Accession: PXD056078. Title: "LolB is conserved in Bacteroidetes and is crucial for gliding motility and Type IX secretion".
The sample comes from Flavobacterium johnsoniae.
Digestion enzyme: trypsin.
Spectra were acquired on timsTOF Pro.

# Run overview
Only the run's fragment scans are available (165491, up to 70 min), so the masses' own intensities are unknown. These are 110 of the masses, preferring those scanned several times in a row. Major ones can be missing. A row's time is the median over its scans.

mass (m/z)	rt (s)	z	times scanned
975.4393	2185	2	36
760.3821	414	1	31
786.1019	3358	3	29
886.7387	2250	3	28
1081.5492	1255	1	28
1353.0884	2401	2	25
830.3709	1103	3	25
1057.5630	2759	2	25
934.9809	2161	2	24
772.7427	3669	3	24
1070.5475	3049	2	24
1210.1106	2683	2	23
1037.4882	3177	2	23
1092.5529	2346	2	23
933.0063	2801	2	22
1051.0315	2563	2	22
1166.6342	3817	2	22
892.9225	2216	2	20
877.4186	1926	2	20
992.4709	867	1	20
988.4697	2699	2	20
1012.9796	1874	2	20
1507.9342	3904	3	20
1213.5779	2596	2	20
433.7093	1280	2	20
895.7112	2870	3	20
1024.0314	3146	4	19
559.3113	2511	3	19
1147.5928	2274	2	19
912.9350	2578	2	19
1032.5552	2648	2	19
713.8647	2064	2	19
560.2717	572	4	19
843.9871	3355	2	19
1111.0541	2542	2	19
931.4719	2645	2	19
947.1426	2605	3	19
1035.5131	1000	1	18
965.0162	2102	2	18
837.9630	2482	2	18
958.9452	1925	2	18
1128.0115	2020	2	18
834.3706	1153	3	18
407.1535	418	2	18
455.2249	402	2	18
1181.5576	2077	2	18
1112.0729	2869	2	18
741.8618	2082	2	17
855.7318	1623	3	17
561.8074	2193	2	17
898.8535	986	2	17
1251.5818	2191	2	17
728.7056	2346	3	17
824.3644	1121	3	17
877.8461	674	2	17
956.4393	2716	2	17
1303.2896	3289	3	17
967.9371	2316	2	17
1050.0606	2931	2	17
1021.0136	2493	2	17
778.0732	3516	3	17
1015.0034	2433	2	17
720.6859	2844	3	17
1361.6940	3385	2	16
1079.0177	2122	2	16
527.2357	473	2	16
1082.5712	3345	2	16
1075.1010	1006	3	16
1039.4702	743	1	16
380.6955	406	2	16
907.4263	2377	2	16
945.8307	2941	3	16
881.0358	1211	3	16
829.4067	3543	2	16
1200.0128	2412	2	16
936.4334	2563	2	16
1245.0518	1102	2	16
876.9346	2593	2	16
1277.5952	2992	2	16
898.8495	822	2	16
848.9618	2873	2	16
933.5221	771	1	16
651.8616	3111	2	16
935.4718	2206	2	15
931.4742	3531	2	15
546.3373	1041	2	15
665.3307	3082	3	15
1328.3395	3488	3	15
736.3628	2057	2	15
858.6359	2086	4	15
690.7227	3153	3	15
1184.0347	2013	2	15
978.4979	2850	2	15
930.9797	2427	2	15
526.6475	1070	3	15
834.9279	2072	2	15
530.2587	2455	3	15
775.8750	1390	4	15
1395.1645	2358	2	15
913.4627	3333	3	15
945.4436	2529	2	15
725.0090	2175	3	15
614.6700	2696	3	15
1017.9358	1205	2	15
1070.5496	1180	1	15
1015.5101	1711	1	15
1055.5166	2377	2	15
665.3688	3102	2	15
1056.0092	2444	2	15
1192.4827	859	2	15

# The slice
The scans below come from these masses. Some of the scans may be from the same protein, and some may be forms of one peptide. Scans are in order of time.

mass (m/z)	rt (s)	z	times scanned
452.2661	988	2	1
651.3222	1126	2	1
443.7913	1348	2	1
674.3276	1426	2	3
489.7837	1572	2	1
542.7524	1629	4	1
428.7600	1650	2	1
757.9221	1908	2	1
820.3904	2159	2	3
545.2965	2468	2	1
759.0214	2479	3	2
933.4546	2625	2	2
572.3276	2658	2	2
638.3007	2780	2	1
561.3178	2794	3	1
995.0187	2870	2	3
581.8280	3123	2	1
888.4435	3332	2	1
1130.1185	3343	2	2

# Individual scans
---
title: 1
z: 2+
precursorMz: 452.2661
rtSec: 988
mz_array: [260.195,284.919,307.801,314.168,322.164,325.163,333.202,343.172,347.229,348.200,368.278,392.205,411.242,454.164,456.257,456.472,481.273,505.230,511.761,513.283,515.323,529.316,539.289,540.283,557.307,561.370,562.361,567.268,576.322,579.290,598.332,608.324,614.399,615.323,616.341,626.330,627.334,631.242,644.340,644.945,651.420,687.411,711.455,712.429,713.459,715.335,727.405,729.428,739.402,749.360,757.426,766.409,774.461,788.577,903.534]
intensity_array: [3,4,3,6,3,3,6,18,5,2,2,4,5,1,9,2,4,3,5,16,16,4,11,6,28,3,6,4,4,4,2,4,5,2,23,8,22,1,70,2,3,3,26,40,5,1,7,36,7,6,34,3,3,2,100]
Candidate sequences:
- RADLTSLK [firm]
Assigned peaks: y2 +LK (260.20), y3 +S (347.23), y5 +LT (561.37), b3 +RAD (343.17), b4 +L (456.26), b5 +T (557.31), b6 +S (644.34), b7 +L (757.43), y7-H2O (729.43), b3-H2O (325.16), b5-H2O (539.29), b5-NH3 (540.28), b6-H2O (626.33), b7-H2O (739.40), a6 (616.34), precursor (903.53)

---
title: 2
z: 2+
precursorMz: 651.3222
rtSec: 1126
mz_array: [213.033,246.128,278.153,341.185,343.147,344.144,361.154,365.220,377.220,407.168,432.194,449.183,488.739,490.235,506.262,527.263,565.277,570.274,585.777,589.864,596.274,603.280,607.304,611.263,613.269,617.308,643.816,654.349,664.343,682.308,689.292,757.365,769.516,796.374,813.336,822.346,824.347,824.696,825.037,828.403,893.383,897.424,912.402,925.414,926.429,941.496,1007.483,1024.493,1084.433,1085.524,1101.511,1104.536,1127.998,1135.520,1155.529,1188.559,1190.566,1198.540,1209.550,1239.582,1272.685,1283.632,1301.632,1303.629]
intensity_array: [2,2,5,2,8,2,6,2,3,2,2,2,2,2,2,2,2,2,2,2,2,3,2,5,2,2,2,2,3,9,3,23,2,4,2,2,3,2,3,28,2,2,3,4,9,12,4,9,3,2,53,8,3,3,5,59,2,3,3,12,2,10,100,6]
Candidate sequences:
- LSC[Carbamidomethyl]IAHNEVMK [firm]
Assigned peaks: y2 +MK (278.15), y3 +V (377.22), y4 +E (506.26), y6 +HN (757.37), y7 +A (828.40), y8 +I (941.50), y9 +C[Carbamidomethyl] (1101.51), y10 +S (1188.56), b3 +LSC[Carbamidomethyl] (361.15), b7 (796.37), b8 +E (925.41), b9 +V (1024.49), b10 +M (1155.53), y5-NH3 (603.28), y10-H2O(2+) (585.78), b3-H2O (343.15), b5-H2O (527.26), a8 (897.42), precursor (1301.63), internal SC[Carbamidomethyl]IA (432.19)

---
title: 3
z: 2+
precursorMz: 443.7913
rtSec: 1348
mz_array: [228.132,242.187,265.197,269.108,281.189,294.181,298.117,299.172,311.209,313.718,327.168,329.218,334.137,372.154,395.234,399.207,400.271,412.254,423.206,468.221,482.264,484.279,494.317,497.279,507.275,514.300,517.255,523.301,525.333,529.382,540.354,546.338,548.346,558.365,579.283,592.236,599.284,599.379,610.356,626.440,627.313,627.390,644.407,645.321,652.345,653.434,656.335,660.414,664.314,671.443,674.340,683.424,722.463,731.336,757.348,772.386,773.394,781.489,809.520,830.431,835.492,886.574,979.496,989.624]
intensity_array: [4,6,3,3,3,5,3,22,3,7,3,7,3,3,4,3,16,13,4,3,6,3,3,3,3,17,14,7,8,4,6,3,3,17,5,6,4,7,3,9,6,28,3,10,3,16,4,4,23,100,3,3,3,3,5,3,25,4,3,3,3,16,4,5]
Candidate sequences:
- SKLNALLK [firm]
Assigned peaks: y5 (558.37), y6 +L (671.44), y7(2+) +K (400.27), b3 +SKL (329.22), b5 +NA (514.30), b6 +L (627.39), y2-H2O (242.19), b3-H2O (311.21), b5-NH3 (497.28), b6-NH3 (610.36), b7-H2O (722.46), precursor (886.57), internal LNA (299.17), internal LNAL (412.25)

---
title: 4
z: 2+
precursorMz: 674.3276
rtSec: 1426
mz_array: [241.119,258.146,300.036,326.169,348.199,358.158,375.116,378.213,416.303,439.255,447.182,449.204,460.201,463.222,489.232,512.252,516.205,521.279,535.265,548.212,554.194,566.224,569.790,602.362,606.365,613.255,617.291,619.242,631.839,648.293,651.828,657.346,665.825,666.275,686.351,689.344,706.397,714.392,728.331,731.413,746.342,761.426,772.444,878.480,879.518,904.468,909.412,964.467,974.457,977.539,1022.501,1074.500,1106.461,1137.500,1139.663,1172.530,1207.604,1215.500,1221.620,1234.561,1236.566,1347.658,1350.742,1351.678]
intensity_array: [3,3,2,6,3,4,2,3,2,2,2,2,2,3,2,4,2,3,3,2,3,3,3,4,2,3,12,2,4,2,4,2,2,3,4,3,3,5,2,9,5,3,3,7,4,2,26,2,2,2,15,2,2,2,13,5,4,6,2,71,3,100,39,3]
Candidate sequences:
- IPDIYENQNNK [firm]
Assigned peaks: y5 (617.29), y6 +E (746.34), y7 +Y (909.41), y8 +I (1022.50), y9 +D (1137.50), y10 +P (1234.56), b3 +IPD (326.17), b4 +I (439.26), y6-H2O (728.33), precursor-NH3(2+) (665.83), precursor (1347.66), internal PDIY (489.23)

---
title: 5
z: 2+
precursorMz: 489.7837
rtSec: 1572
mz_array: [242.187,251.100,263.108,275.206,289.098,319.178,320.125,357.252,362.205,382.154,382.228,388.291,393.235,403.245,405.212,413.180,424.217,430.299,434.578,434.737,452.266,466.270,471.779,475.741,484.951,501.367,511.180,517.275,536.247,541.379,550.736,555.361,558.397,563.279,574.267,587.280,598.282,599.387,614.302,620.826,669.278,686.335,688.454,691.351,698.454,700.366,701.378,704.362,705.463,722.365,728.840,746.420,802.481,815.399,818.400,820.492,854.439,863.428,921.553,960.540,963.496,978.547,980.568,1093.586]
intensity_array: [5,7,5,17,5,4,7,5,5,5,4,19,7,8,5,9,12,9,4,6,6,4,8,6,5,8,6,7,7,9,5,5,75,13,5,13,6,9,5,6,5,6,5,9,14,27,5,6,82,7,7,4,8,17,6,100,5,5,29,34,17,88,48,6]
Candidate sequences:
- GTDFGLLKK [firm]
Assigned peaks: y2 +KK (275.21), y3 +L (388.29), y4 +L (501.37), y5 +G (558.40), y6 +F (705.46), y7 +D (820.49), y8 +T (921.55), b7 (704.36), y5-NH3 (541.38), y7-H2O (802.48), y8-H2O(2+) (452.27), internal DFG (320.13)

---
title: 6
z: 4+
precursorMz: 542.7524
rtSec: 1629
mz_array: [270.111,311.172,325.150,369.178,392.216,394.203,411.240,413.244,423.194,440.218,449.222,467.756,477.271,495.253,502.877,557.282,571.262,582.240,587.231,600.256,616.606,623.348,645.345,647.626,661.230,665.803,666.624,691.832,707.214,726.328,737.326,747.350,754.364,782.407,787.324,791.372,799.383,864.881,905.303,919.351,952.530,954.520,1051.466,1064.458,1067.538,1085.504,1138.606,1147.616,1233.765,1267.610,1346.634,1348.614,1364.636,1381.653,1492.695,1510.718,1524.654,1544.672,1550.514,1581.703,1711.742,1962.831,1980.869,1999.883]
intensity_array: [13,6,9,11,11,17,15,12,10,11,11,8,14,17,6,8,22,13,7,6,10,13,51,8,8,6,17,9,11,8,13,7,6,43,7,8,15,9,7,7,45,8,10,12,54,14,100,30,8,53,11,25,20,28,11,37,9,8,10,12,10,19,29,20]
Candidate sequences:
- AVGPDMSENEADGIHAYVHR [firm]
Assigned peaks: y3 +VHR (411.24), y5 +AY (645.35), y6 +H (782.41), y8 +GI (952.53), y9 +D (1067.54), y11 +EA (1267.61), y12 +N (1381.65), y13 +E (1510.72), y14(2+) +S (799.38), y15(2+) +M (864.88), y17(3+) +PD (647.63), y18(3+) +G (666.62), b5 (440.22), b6 +M (571.26), b8 +SE (787.32), y4-NH3 (557.28), y12-NH3 (1364.64), y13-H2O (1492.70), y13-NH3(2+) (747.35), y15-NH3 (1711.74), y18-NH3 (1980.87), internal GPD (270.11), internal VGPD (369.18)

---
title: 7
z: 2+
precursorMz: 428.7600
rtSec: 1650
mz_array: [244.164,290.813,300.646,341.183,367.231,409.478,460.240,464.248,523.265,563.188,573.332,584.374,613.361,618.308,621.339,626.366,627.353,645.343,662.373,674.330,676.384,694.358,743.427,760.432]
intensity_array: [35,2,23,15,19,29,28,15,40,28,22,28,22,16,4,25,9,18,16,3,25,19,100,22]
Candidate sequences:
- LGIITDPK [firm]
Assigned peaks: y2 +PK (244.16), y4 +TD (460.24), y5 +I (573.33), y7 +GI (743.43), b6 (613.36), y3-H2O (341.18)

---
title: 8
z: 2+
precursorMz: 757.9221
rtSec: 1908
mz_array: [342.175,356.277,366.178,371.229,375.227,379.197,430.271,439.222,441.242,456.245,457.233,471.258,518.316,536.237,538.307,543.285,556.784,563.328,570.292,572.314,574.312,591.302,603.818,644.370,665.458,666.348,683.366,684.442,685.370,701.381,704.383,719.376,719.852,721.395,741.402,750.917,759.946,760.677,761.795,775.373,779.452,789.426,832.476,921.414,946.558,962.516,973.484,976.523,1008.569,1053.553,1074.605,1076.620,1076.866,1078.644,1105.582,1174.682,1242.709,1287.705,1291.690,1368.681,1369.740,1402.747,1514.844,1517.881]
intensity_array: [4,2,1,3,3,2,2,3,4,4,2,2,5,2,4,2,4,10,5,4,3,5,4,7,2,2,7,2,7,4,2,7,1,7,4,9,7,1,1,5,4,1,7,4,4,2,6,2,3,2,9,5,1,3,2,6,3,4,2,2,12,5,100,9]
Candidate sequences:
- LNNVEIIKESIDK [firm]
Assigned peaks: y3 +IDK (375.23), y5 +ES (591.30), y7 +IK (832.48), y9 +EI (1074.61), y11 +NV (1287.71), y11(2+) (644.37), y12(2+) +N (701.38), b3 +LNN (342.18), b4 +V (441.24), b5 +E (570.29), b6 +I (683.37), b6-NH3 (666.35), precursor (1514.84)

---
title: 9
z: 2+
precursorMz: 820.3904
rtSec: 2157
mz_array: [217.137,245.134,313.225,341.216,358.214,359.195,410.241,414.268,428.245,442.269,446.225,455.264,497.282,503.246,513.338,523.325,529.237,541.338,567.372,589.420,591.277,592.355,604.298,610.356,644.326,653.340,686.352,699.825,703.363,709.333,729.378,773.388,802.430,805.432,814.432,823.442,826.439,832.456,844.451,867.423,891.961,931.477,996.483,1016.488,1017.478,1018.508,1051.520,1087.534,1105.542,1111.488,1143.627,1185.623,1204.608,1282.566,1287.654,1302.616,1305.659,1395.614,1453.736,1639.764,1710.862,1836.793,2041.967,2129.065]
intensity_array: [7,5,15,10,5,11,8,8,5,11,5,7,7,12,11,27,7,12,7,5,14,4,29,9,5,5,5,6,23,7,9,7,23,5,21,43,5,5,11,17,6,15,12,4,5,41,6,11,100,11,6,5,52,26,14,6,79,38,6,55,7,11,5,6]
Candidate sequences:
- MLIGNDEYLSEAER [good]
Assigned peaks: y5 (591.28), y7 +YL (867.42), y8 +E (996.48), y9 +D (1111.49), y11 +GN (1282.57), y12 +I (1395.61), b2 +ML (245.13), b3 +I (358.21), y6-H2O (686.35), a2 (217.14), precursor (1639.76)

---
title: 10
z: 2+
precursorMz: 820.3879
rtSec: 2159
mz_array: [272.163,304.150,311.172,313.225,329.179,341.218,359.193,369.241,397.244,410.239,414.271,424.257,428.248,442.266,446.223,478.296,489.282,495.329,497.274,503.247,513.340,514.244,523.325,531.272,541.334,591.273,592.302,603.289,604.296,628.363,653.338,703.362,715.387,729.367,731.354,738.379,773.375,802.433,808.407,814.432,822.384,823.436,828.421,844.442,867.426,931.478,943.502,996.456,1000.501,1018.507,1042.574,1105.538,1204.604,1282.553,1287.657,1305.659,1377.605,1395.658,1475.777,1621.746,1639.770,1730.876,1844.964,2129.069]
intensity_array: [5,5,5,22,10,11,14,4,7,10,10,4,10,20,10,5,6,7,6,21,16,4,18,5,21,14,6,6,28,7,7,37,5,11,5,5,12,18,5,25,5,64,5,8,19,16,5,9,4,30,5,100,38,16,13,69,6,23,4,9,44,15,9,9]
The same precursor as scan 9 and at about the same time. The peaks in common include that scan's y5, y7 and y11.
Candidate sequences:
- MLIGNDEYLSEAER [good]
Assigned peaks: y5 (591.27), y7 +YL (867.43), y8 +E (996.46), y11 +GND (1282.55), y12 +I (1395.66), y12-H2O (1377.61), precursor (1639.77)

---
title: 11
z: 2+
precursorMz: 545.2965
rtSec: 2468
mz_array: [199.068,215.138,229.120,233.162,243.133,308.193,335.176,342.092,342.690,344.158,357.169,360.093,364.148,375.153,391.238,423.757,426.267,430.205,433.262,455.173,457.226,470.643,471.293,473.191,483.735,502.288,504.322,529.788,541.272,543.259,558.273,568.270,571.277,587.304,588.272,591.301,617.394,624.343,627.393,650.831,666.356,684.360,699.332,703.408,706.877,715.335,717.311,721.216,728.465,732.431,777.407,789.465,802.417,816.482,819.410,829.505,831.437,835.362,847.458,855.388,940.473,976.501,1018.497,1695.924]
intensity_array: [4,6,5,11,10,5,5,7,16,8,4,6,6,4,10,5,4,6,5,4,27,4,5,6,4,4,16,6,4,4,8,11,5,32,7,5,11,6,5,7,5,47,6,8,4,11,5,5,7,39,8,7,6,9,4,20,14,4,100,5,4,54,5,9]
Candidate sequences:
- IEDDILMLK [firm]
Assigned peaks: y3 +MLK (391.24), y4 +L (504.32), y5 +I (617.39), y6 +D (732.43), y7 +D (847.46), y8 +E (976.50), b2 +IE (243.13), b4 +DD (473.19), b4-H2O (455.17), b5-H2O (568.27), a2 (215.14), internal DDIL (457.23)

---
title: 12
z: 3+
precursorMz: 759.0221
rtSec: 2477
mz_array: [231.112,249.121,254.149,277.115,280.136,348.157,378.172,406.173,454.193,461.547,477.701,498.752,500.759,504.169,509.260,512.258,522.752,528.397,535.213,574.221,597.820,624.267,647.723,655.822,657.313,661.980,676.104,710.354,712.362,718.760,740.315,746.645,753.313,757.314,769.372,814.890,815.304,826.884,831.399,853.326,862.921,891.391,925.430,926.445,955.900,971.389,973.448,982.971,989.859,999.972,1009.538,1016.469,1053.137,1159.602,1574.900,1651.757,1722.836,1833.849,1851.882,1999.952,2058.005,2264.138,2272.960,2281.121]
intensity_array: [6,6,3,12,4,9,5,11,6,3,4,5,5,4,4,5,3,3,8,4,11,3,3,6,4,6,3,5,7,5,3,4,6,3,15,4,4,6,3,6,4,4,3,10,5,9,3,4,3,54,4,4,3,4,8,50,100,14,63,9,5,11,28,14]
Candidate sequences:
- EFFEANDLDYEDETIIRR [good]
Assigned peaks: y9(2+) (597.82), y12(2+) +DLD (769.37), y14 +AN (1722.84), y15 +E (1851.88), y15(2+) (926.45), y16(2+) +F (999.97), b2 +EF (277.12), b5 +FEA (624.27), b7 +ND (853.33), y15-H2O (1833.85), b3-H2O (406.17), b4-H2O (535.21), a2 (249.12), internal FEA (348.16)

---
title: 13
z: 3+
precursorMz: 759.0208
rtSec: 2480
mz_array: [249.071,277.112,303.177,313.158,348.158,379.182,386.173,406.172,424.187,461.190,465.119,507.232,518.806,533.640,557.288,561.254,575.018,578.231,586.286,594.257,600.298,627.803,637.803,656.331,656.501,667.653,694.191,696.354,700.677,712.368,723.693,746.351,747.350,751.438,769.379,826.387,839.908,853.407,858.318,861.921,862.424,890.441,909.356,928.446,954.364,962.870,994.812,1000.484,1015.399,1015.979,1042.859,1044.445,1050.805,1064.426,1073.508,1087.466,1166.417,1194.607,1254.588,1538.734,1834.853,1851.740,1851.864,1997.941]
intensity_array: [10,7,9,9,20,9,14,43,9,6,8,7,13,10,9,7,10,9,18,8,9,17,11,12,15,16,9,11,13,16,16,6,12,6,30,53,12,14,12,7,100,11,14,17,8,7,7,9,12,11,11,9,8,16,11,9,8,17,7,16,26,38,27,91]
Candidate sequences:
- EFFEANDLDYEDETIIRR [good]
Assigned peaks: y9 (1194.61), y12(2+) +DLD (769.38), y13(2+) +N (826.39), y14(2+) +A (861.92), y15 +E (1851.86), y17(2+) +FF (1073.51), b3 +EFF (424.19), y14-NH3(2+) (853.41), y15-NH3 (1834.85), b3-H2O (406.17), b9-NH3 (1064.43), internal FEA (348.16)

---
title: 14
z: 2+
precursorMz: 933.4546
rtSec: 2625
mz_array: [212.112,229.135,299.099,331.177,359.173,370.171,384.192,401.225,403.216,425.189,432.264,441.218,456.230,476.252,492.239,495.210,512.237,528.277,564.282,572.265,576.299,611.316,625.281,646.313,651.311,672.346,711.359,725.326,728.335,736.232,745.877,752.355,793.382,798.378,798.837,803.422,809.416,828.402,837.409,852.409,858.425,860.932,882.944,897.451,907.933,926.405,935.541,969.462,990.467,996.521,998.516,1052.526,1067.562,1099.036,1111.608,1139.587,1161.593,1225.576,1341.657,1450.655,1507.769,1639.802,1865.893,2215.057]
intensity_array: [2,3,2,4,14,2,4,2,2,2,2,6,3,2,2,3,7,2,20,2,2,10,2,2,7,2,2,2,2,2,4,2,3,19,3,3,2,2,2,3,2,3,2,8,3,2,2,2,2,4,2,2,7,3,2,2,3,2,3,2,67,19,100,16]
Candidate sequences:
- NLMPANSAAVVFSYPER [good]
Assigned peaks: y4 (564.28), y5 +S (651.31), y6 +F (798.38), y7 +V (897.45), y8 +V (996.52), y9 +A (1067.56), y14 (1507.77), b3 +NLM (359.17), b4 +P (456.23), b7 +ANS (728.34), y3-NH3 (384.19), y14-NH3(2+) (745.88), b9-H2O (852.41), a3 (331.18), internal PANS (370.17)

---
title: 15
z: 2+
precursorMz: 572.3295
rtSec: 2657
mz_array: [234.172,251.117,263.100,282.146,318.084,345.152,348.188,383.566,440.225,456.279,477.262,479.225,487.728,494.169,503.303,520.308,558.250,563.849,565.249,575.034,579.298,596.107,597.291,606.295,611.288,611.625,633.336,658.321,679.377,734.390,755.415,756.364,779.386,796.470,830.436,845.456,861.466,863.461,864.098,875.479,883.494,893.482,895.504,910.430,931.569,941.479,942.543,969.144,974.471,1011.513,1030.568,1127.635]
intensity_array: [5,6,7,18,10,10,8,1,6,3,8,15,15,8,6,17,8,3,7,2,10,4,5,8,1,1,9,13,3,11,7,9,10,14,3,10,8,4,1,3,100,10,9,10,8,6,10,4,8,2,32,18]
Candidate sequences:
- LFSYLYPIK [good]
Assigned peaks: y4 (520.31), y6 +YL (796.47), y7 +S (883.49), y8 +F (1030.57), b3 +LFS (348.19)

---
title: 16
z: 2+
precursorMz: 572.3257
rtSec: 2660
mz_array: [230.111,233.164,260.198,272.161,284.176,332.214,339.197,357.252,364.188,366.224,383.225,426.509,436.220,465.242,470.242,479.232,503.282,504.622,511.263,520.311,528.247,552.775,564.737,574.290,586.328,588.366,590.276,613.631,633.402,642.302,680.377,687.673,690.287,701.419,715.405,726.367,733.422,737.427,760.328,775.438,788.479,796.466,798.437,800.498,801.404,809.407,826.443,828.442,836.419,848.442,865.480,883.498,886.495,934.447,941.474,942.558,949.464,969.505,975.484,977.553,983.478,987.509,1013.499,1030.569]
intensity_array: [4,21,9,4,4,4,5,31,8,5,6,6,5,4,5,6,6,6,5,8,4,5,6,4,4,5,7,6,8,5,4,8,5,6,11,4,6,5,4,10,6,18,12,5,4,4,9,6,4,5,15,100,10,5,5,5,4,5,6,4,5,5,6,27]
Same precursor as scan 15 and at about the same time. Shared peaks include that scan's y4, y6, y7 and y8.
Candidate sequences:
- LFSYLYPIK [firm]
Assigned peaks: y2 +IK (260.20), y3 +P (357.25), y4 +Y (520.31), y5 +L (633.40), y6 +Y (796.47), y7 +S (883.50), y8 +F (1030.57), b4 (511.26), y7-H2O (865.48), a2 (233.16), internal SYL (364.19)

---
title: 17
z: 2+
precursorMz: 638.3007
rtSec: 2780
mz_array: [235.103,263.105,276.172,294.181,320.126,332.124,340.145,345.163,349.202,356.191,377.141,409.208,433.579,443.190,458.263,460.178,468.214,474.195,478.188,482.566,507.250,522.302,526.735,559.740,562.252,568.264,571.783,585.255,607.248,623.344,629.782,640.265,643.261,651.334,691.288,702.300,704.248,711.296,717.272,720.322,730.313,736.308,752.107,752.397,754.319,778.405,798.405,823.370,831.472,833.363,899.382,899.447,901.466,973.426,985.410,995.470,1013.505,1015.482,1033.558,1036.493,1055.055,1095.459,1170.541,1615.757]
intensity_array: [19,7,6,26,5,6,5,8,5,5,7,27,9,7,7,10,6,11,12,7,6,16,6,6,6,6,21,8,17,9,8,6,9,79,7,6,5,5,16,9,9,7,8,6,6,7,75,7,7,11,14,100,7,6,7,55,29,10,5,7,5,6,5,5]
Candidate sequences:
- DFNTFEIDFK [firm]
Assigned peaks: y2 +FK (294.18), y3 +D (409.21), y4 +I (522.30), y5 +E (651.33), y6 +F (798.41), y7 +T (899.45), y8 +N (1013.51), y8(2+) (507.25), b2 +DF (263.11), b3 +N (377.14), b4 +T (478.19), b6 +FE (754.32), y2-H2O (276.17), y8-H2O (995.47), y9-H2O(2+) (571.78), b4-H2O (460.18), b5-H2O (607.25), b6-H2O (736.31), precursor-NH3(2+) (629.78)

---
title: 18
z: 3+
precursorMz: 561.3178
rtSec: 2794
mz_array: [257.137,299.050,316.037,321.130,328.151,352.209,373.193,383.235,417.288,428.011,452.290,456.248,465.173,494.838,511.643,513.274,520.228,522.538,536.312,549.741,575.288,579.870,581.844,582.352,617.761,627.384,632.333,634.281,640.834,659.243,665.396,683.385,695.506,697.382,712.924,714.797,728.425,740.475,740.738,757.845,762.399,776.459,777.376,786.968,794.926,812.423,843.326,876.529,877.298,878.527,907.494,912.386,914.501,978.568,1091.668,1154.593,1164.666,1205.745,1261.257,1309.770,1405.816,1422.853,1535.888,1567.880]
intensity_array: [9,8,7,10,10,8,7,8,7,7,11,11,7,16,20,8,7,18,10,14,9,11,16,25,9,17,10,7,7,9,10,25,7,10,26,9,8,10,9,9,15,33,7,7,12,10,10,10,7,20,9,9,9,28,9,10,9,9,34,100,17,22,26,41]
Candidate sequences:
- MQIFAITHLPQIAAK [firm]
Assigned peaks: y6 (627.38), y7 +L (740.48), y9 +TH (978.57), y10 +I (1091.67), y11(2+) +A (581.84), y12 +F (1309.77), y13 +I (1422.85), b3 +MQI (373.19), b11(2+) (640.83), b12(2+) +I (697.38), y13-NH3 (1405.82), b11-NH3(2+) (632.33), internal LPQI (452.29)

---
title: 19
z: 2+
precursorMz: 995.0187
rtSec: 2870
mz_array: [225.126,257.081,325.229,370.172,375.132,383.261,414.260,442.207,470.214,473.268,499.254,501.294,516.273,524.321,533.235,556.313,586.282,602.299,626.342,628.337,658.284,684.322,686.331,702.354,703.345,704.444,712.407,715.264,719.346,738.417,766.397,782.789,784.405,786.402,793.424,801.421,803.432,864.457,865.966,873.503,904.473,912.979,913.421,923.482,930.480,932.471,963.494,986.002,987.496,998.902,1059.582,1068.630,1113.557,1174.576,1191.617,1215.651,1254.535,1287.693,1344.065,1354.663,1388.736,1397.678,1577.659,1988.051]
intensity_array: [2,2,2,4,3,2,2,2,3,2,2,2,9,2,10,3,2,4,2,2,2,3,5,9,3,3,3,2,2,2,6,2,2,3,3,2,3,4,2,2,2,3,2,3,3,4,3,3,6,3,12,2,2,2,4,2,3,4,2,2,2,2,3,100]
Candidate sequences:
- ENMILTVEPGIYIPANSK [good]
Assigned peaks: y5 (516.27), y10 (1059.58), y12 +VE (1287.69), y13 +T (1388.74), b3 +ENM (375.13), b6 +ILT (702.35), b7 +V (801.42), y5-NH3 (499.25), y16-H2O(2+) (864.46), b4-H2O (470.21), b7-NH3 (784.41), b8-NH3 (913.42), precursor-H2O(2+) (986.00)

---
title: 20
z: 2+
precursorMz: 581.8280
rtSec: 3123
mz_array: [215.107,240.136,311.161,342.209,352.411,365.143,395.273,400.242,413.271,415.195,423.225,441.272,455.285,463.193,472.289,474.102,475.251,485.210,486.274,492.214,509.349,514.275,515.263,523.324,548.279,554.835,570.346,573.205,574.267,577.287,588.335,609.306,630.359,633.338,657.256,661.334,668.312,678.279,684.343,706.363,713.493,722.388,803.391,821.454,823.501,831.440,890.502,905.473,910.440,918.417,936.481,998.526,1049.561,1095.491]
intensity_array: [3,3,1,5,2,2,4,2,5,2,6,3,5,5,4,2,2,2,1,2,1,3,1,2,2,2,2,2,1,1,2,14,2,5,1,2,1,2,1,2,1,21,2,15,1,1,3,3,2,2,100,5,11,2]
Candidate sequences:
- LIDVLWFEK [firm]
Assigned peaks: y3 +FEK (423.23), y4 +W (609.31), y5 +L (722.39), y6 +V (821.45), y7 +D (936.48), y8 +I (1049.56), b3 +LID (342.21), b4 +V (441.27), b8-H2O (998.53)

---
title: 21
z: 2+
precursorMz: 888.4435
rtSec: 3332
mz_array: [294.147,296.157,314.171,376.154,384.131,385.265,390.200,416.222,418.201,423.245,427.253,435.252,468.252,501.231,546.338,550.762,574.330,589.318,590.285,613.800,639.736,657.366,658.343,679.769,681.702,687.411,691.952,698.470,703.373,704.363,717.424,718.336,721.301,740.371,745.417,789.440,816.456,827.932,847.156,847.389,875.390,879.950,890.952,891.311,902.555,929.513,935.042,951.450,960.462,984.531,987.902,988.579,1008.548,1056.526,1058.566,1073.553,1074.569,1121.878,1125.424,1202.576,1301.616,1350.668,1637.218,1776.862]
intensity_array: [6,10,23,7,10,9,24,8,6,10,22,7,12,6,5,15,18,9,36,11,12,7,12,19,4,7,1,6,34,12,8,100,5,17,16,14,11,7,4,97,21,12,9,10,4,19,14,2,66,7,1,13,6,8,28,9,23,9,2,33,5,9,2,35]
Candidate sequences:
- HHAGSVEELLQIQSDL [tentative]
Assigned peaks: y6 (703.37), y7 +L (816.46), y9 +EL (1058.57), b7 (718.34), b8 +E (847.39), b9 +L (960.46), b10 +L (1073.55), precursor-NH3(2+) (879.95)

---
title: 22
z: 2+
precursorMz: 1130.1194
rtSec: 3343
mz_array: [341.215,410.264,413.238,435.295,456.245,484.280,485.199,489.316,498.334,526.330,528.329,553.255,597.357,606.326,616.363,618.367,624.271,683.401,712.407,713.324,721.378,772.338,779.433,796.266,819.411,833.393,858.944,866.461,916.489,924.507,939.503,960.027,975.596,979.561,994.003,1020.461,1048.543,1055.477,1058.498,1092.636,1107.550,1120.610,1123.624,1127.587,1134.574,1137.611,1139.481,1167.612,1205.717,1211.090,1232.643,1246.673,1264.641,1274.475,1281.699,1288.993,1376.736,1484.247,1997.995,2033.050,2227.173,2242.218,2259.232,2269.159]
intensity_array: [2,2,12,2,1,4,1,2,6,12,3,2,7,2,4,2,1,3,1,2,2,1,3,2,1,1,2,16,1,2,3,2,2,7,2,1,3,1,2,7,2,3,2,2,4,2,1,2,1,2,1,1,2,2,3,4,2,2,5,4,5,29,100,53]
Candidate sequences:
- IIDAIANNNDIILSYQDLLK [firm]
Assigned peaks: y5 (616.36), y6 +Y (779.43), y7 +S (866.46), y8 +L (979.56), y9 +I (1092.64), y10 +I (1205.72), y18 (2033.05), b4 (413.24), b5 +I (526.33), b6 +A (597.36), b9 +NNN (939.50), b11 +DI (1167.61), y15-NH3(2+) (858.94), b13-NH3 (1376.74), a5 (498.33), precursor (2259.23), internal NDII (456.25)

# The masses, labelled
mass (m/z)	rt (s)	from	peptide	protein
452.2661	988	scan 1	RADLTSLK	DNA repair protein RecN (A0A1M5MB98)
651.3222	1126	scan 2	LSC[Carbamidomethyl]IAHNEVMK	Xaa-Pro aminopeptidase (A0A1M5KY96)
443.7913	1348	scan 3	SKLNALLK	DNA repair protein RecN (A0A1M5MB98)
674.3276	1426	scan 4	IPDIYENQNNK	Type II restriction enzyme (A5FFC1)
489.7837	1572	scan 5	GTDFGLLKK	DNA repair protein RecN (A0A1M5MB98)
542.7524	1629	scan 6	AVGPDMSENEADGIHAYVHR	Xaa-Pro aminopeptidase (A0A1M5KY96)
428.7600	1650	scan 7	LGIITDPK	Xaa-Pro aminopeptidase (A0A1M5KY96)
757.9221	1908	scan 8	LNNVEIIKESIDK	DNA repair protein RecN (A0A1M5MB98)
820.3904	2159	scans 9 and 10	MLIGNDEYLSEAER	Type II restriction enzyme (A5FFC1)
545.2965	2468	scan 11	IEDDILMLK	Xaa-Pro aminopeptidase (A0A1M5KY96)
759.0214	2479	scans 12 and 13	EFFEANDLDYEDETIIRR	DNA repair protein RecN (A0A1M5MB98)
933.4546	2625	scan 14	NLMPANSAAVVFSYPER	Xaa-Pro aminopeptidase (A0A1M5KY96)
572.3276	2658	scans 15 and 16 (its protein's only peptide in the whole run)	LFSYLYPIK	Spermidine synthase (A0A1J7CGY6) (rests on one peptide)
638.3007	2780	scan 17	DFNTFEIDFK	Xaa-Pro aminopeptidase (A0A1M5KY96)
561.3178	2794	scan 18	MQIFAITHLPQIAAK	DNA repair protein RecN (A0A1M5MB98)
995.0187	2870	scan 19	ENMILTVEPGIYIPANSK	Xaa-Pro aminopeptidase (A0A1M5KY96)
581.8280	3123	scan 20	LIDVLWFEK	Type II restriction enzyme (A5FFC1)
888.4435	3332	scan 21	HHAGSVEELLQIQSDL (uncertain)	DNA repair protein RecN (A0A1M5MB98), if the peptide is right
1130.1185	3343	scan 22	IIDAIANNNDIILSYQDLLK	DNA repair protein RecN (A0A1M5MB98)

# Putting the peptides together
- Scans 1, 3, 5, 8, 12, 13, 18 and 22: 7 peptides of DNA repair protein RecN (SAMN05444388_104111, A0A1M5MB98). These scans cover residues 49-56, 77-94, 144-163, 170-177, 216-228, 419-427 and 482-496 of its 550 residues. Scan 21 may belong here too.
- Scans 2, 6, 7, 11, 14, 17 and 19: 7 peptides of Xaa-Pro aminopeptidase (SAMN05444388_103261, A0A1M5KY96). These scans cover residues 42-58, 139-148, 220-250, 358-365, 395-412 and 424-432 of its 467 residues.
- Scans 4, 9, 10 and 20: 3 peptides of Type II restriction enzyme (Fjoh_3075, A5FFC1). These scans cover residues 90-100, 214-227 and 308-316 of its 414 residues.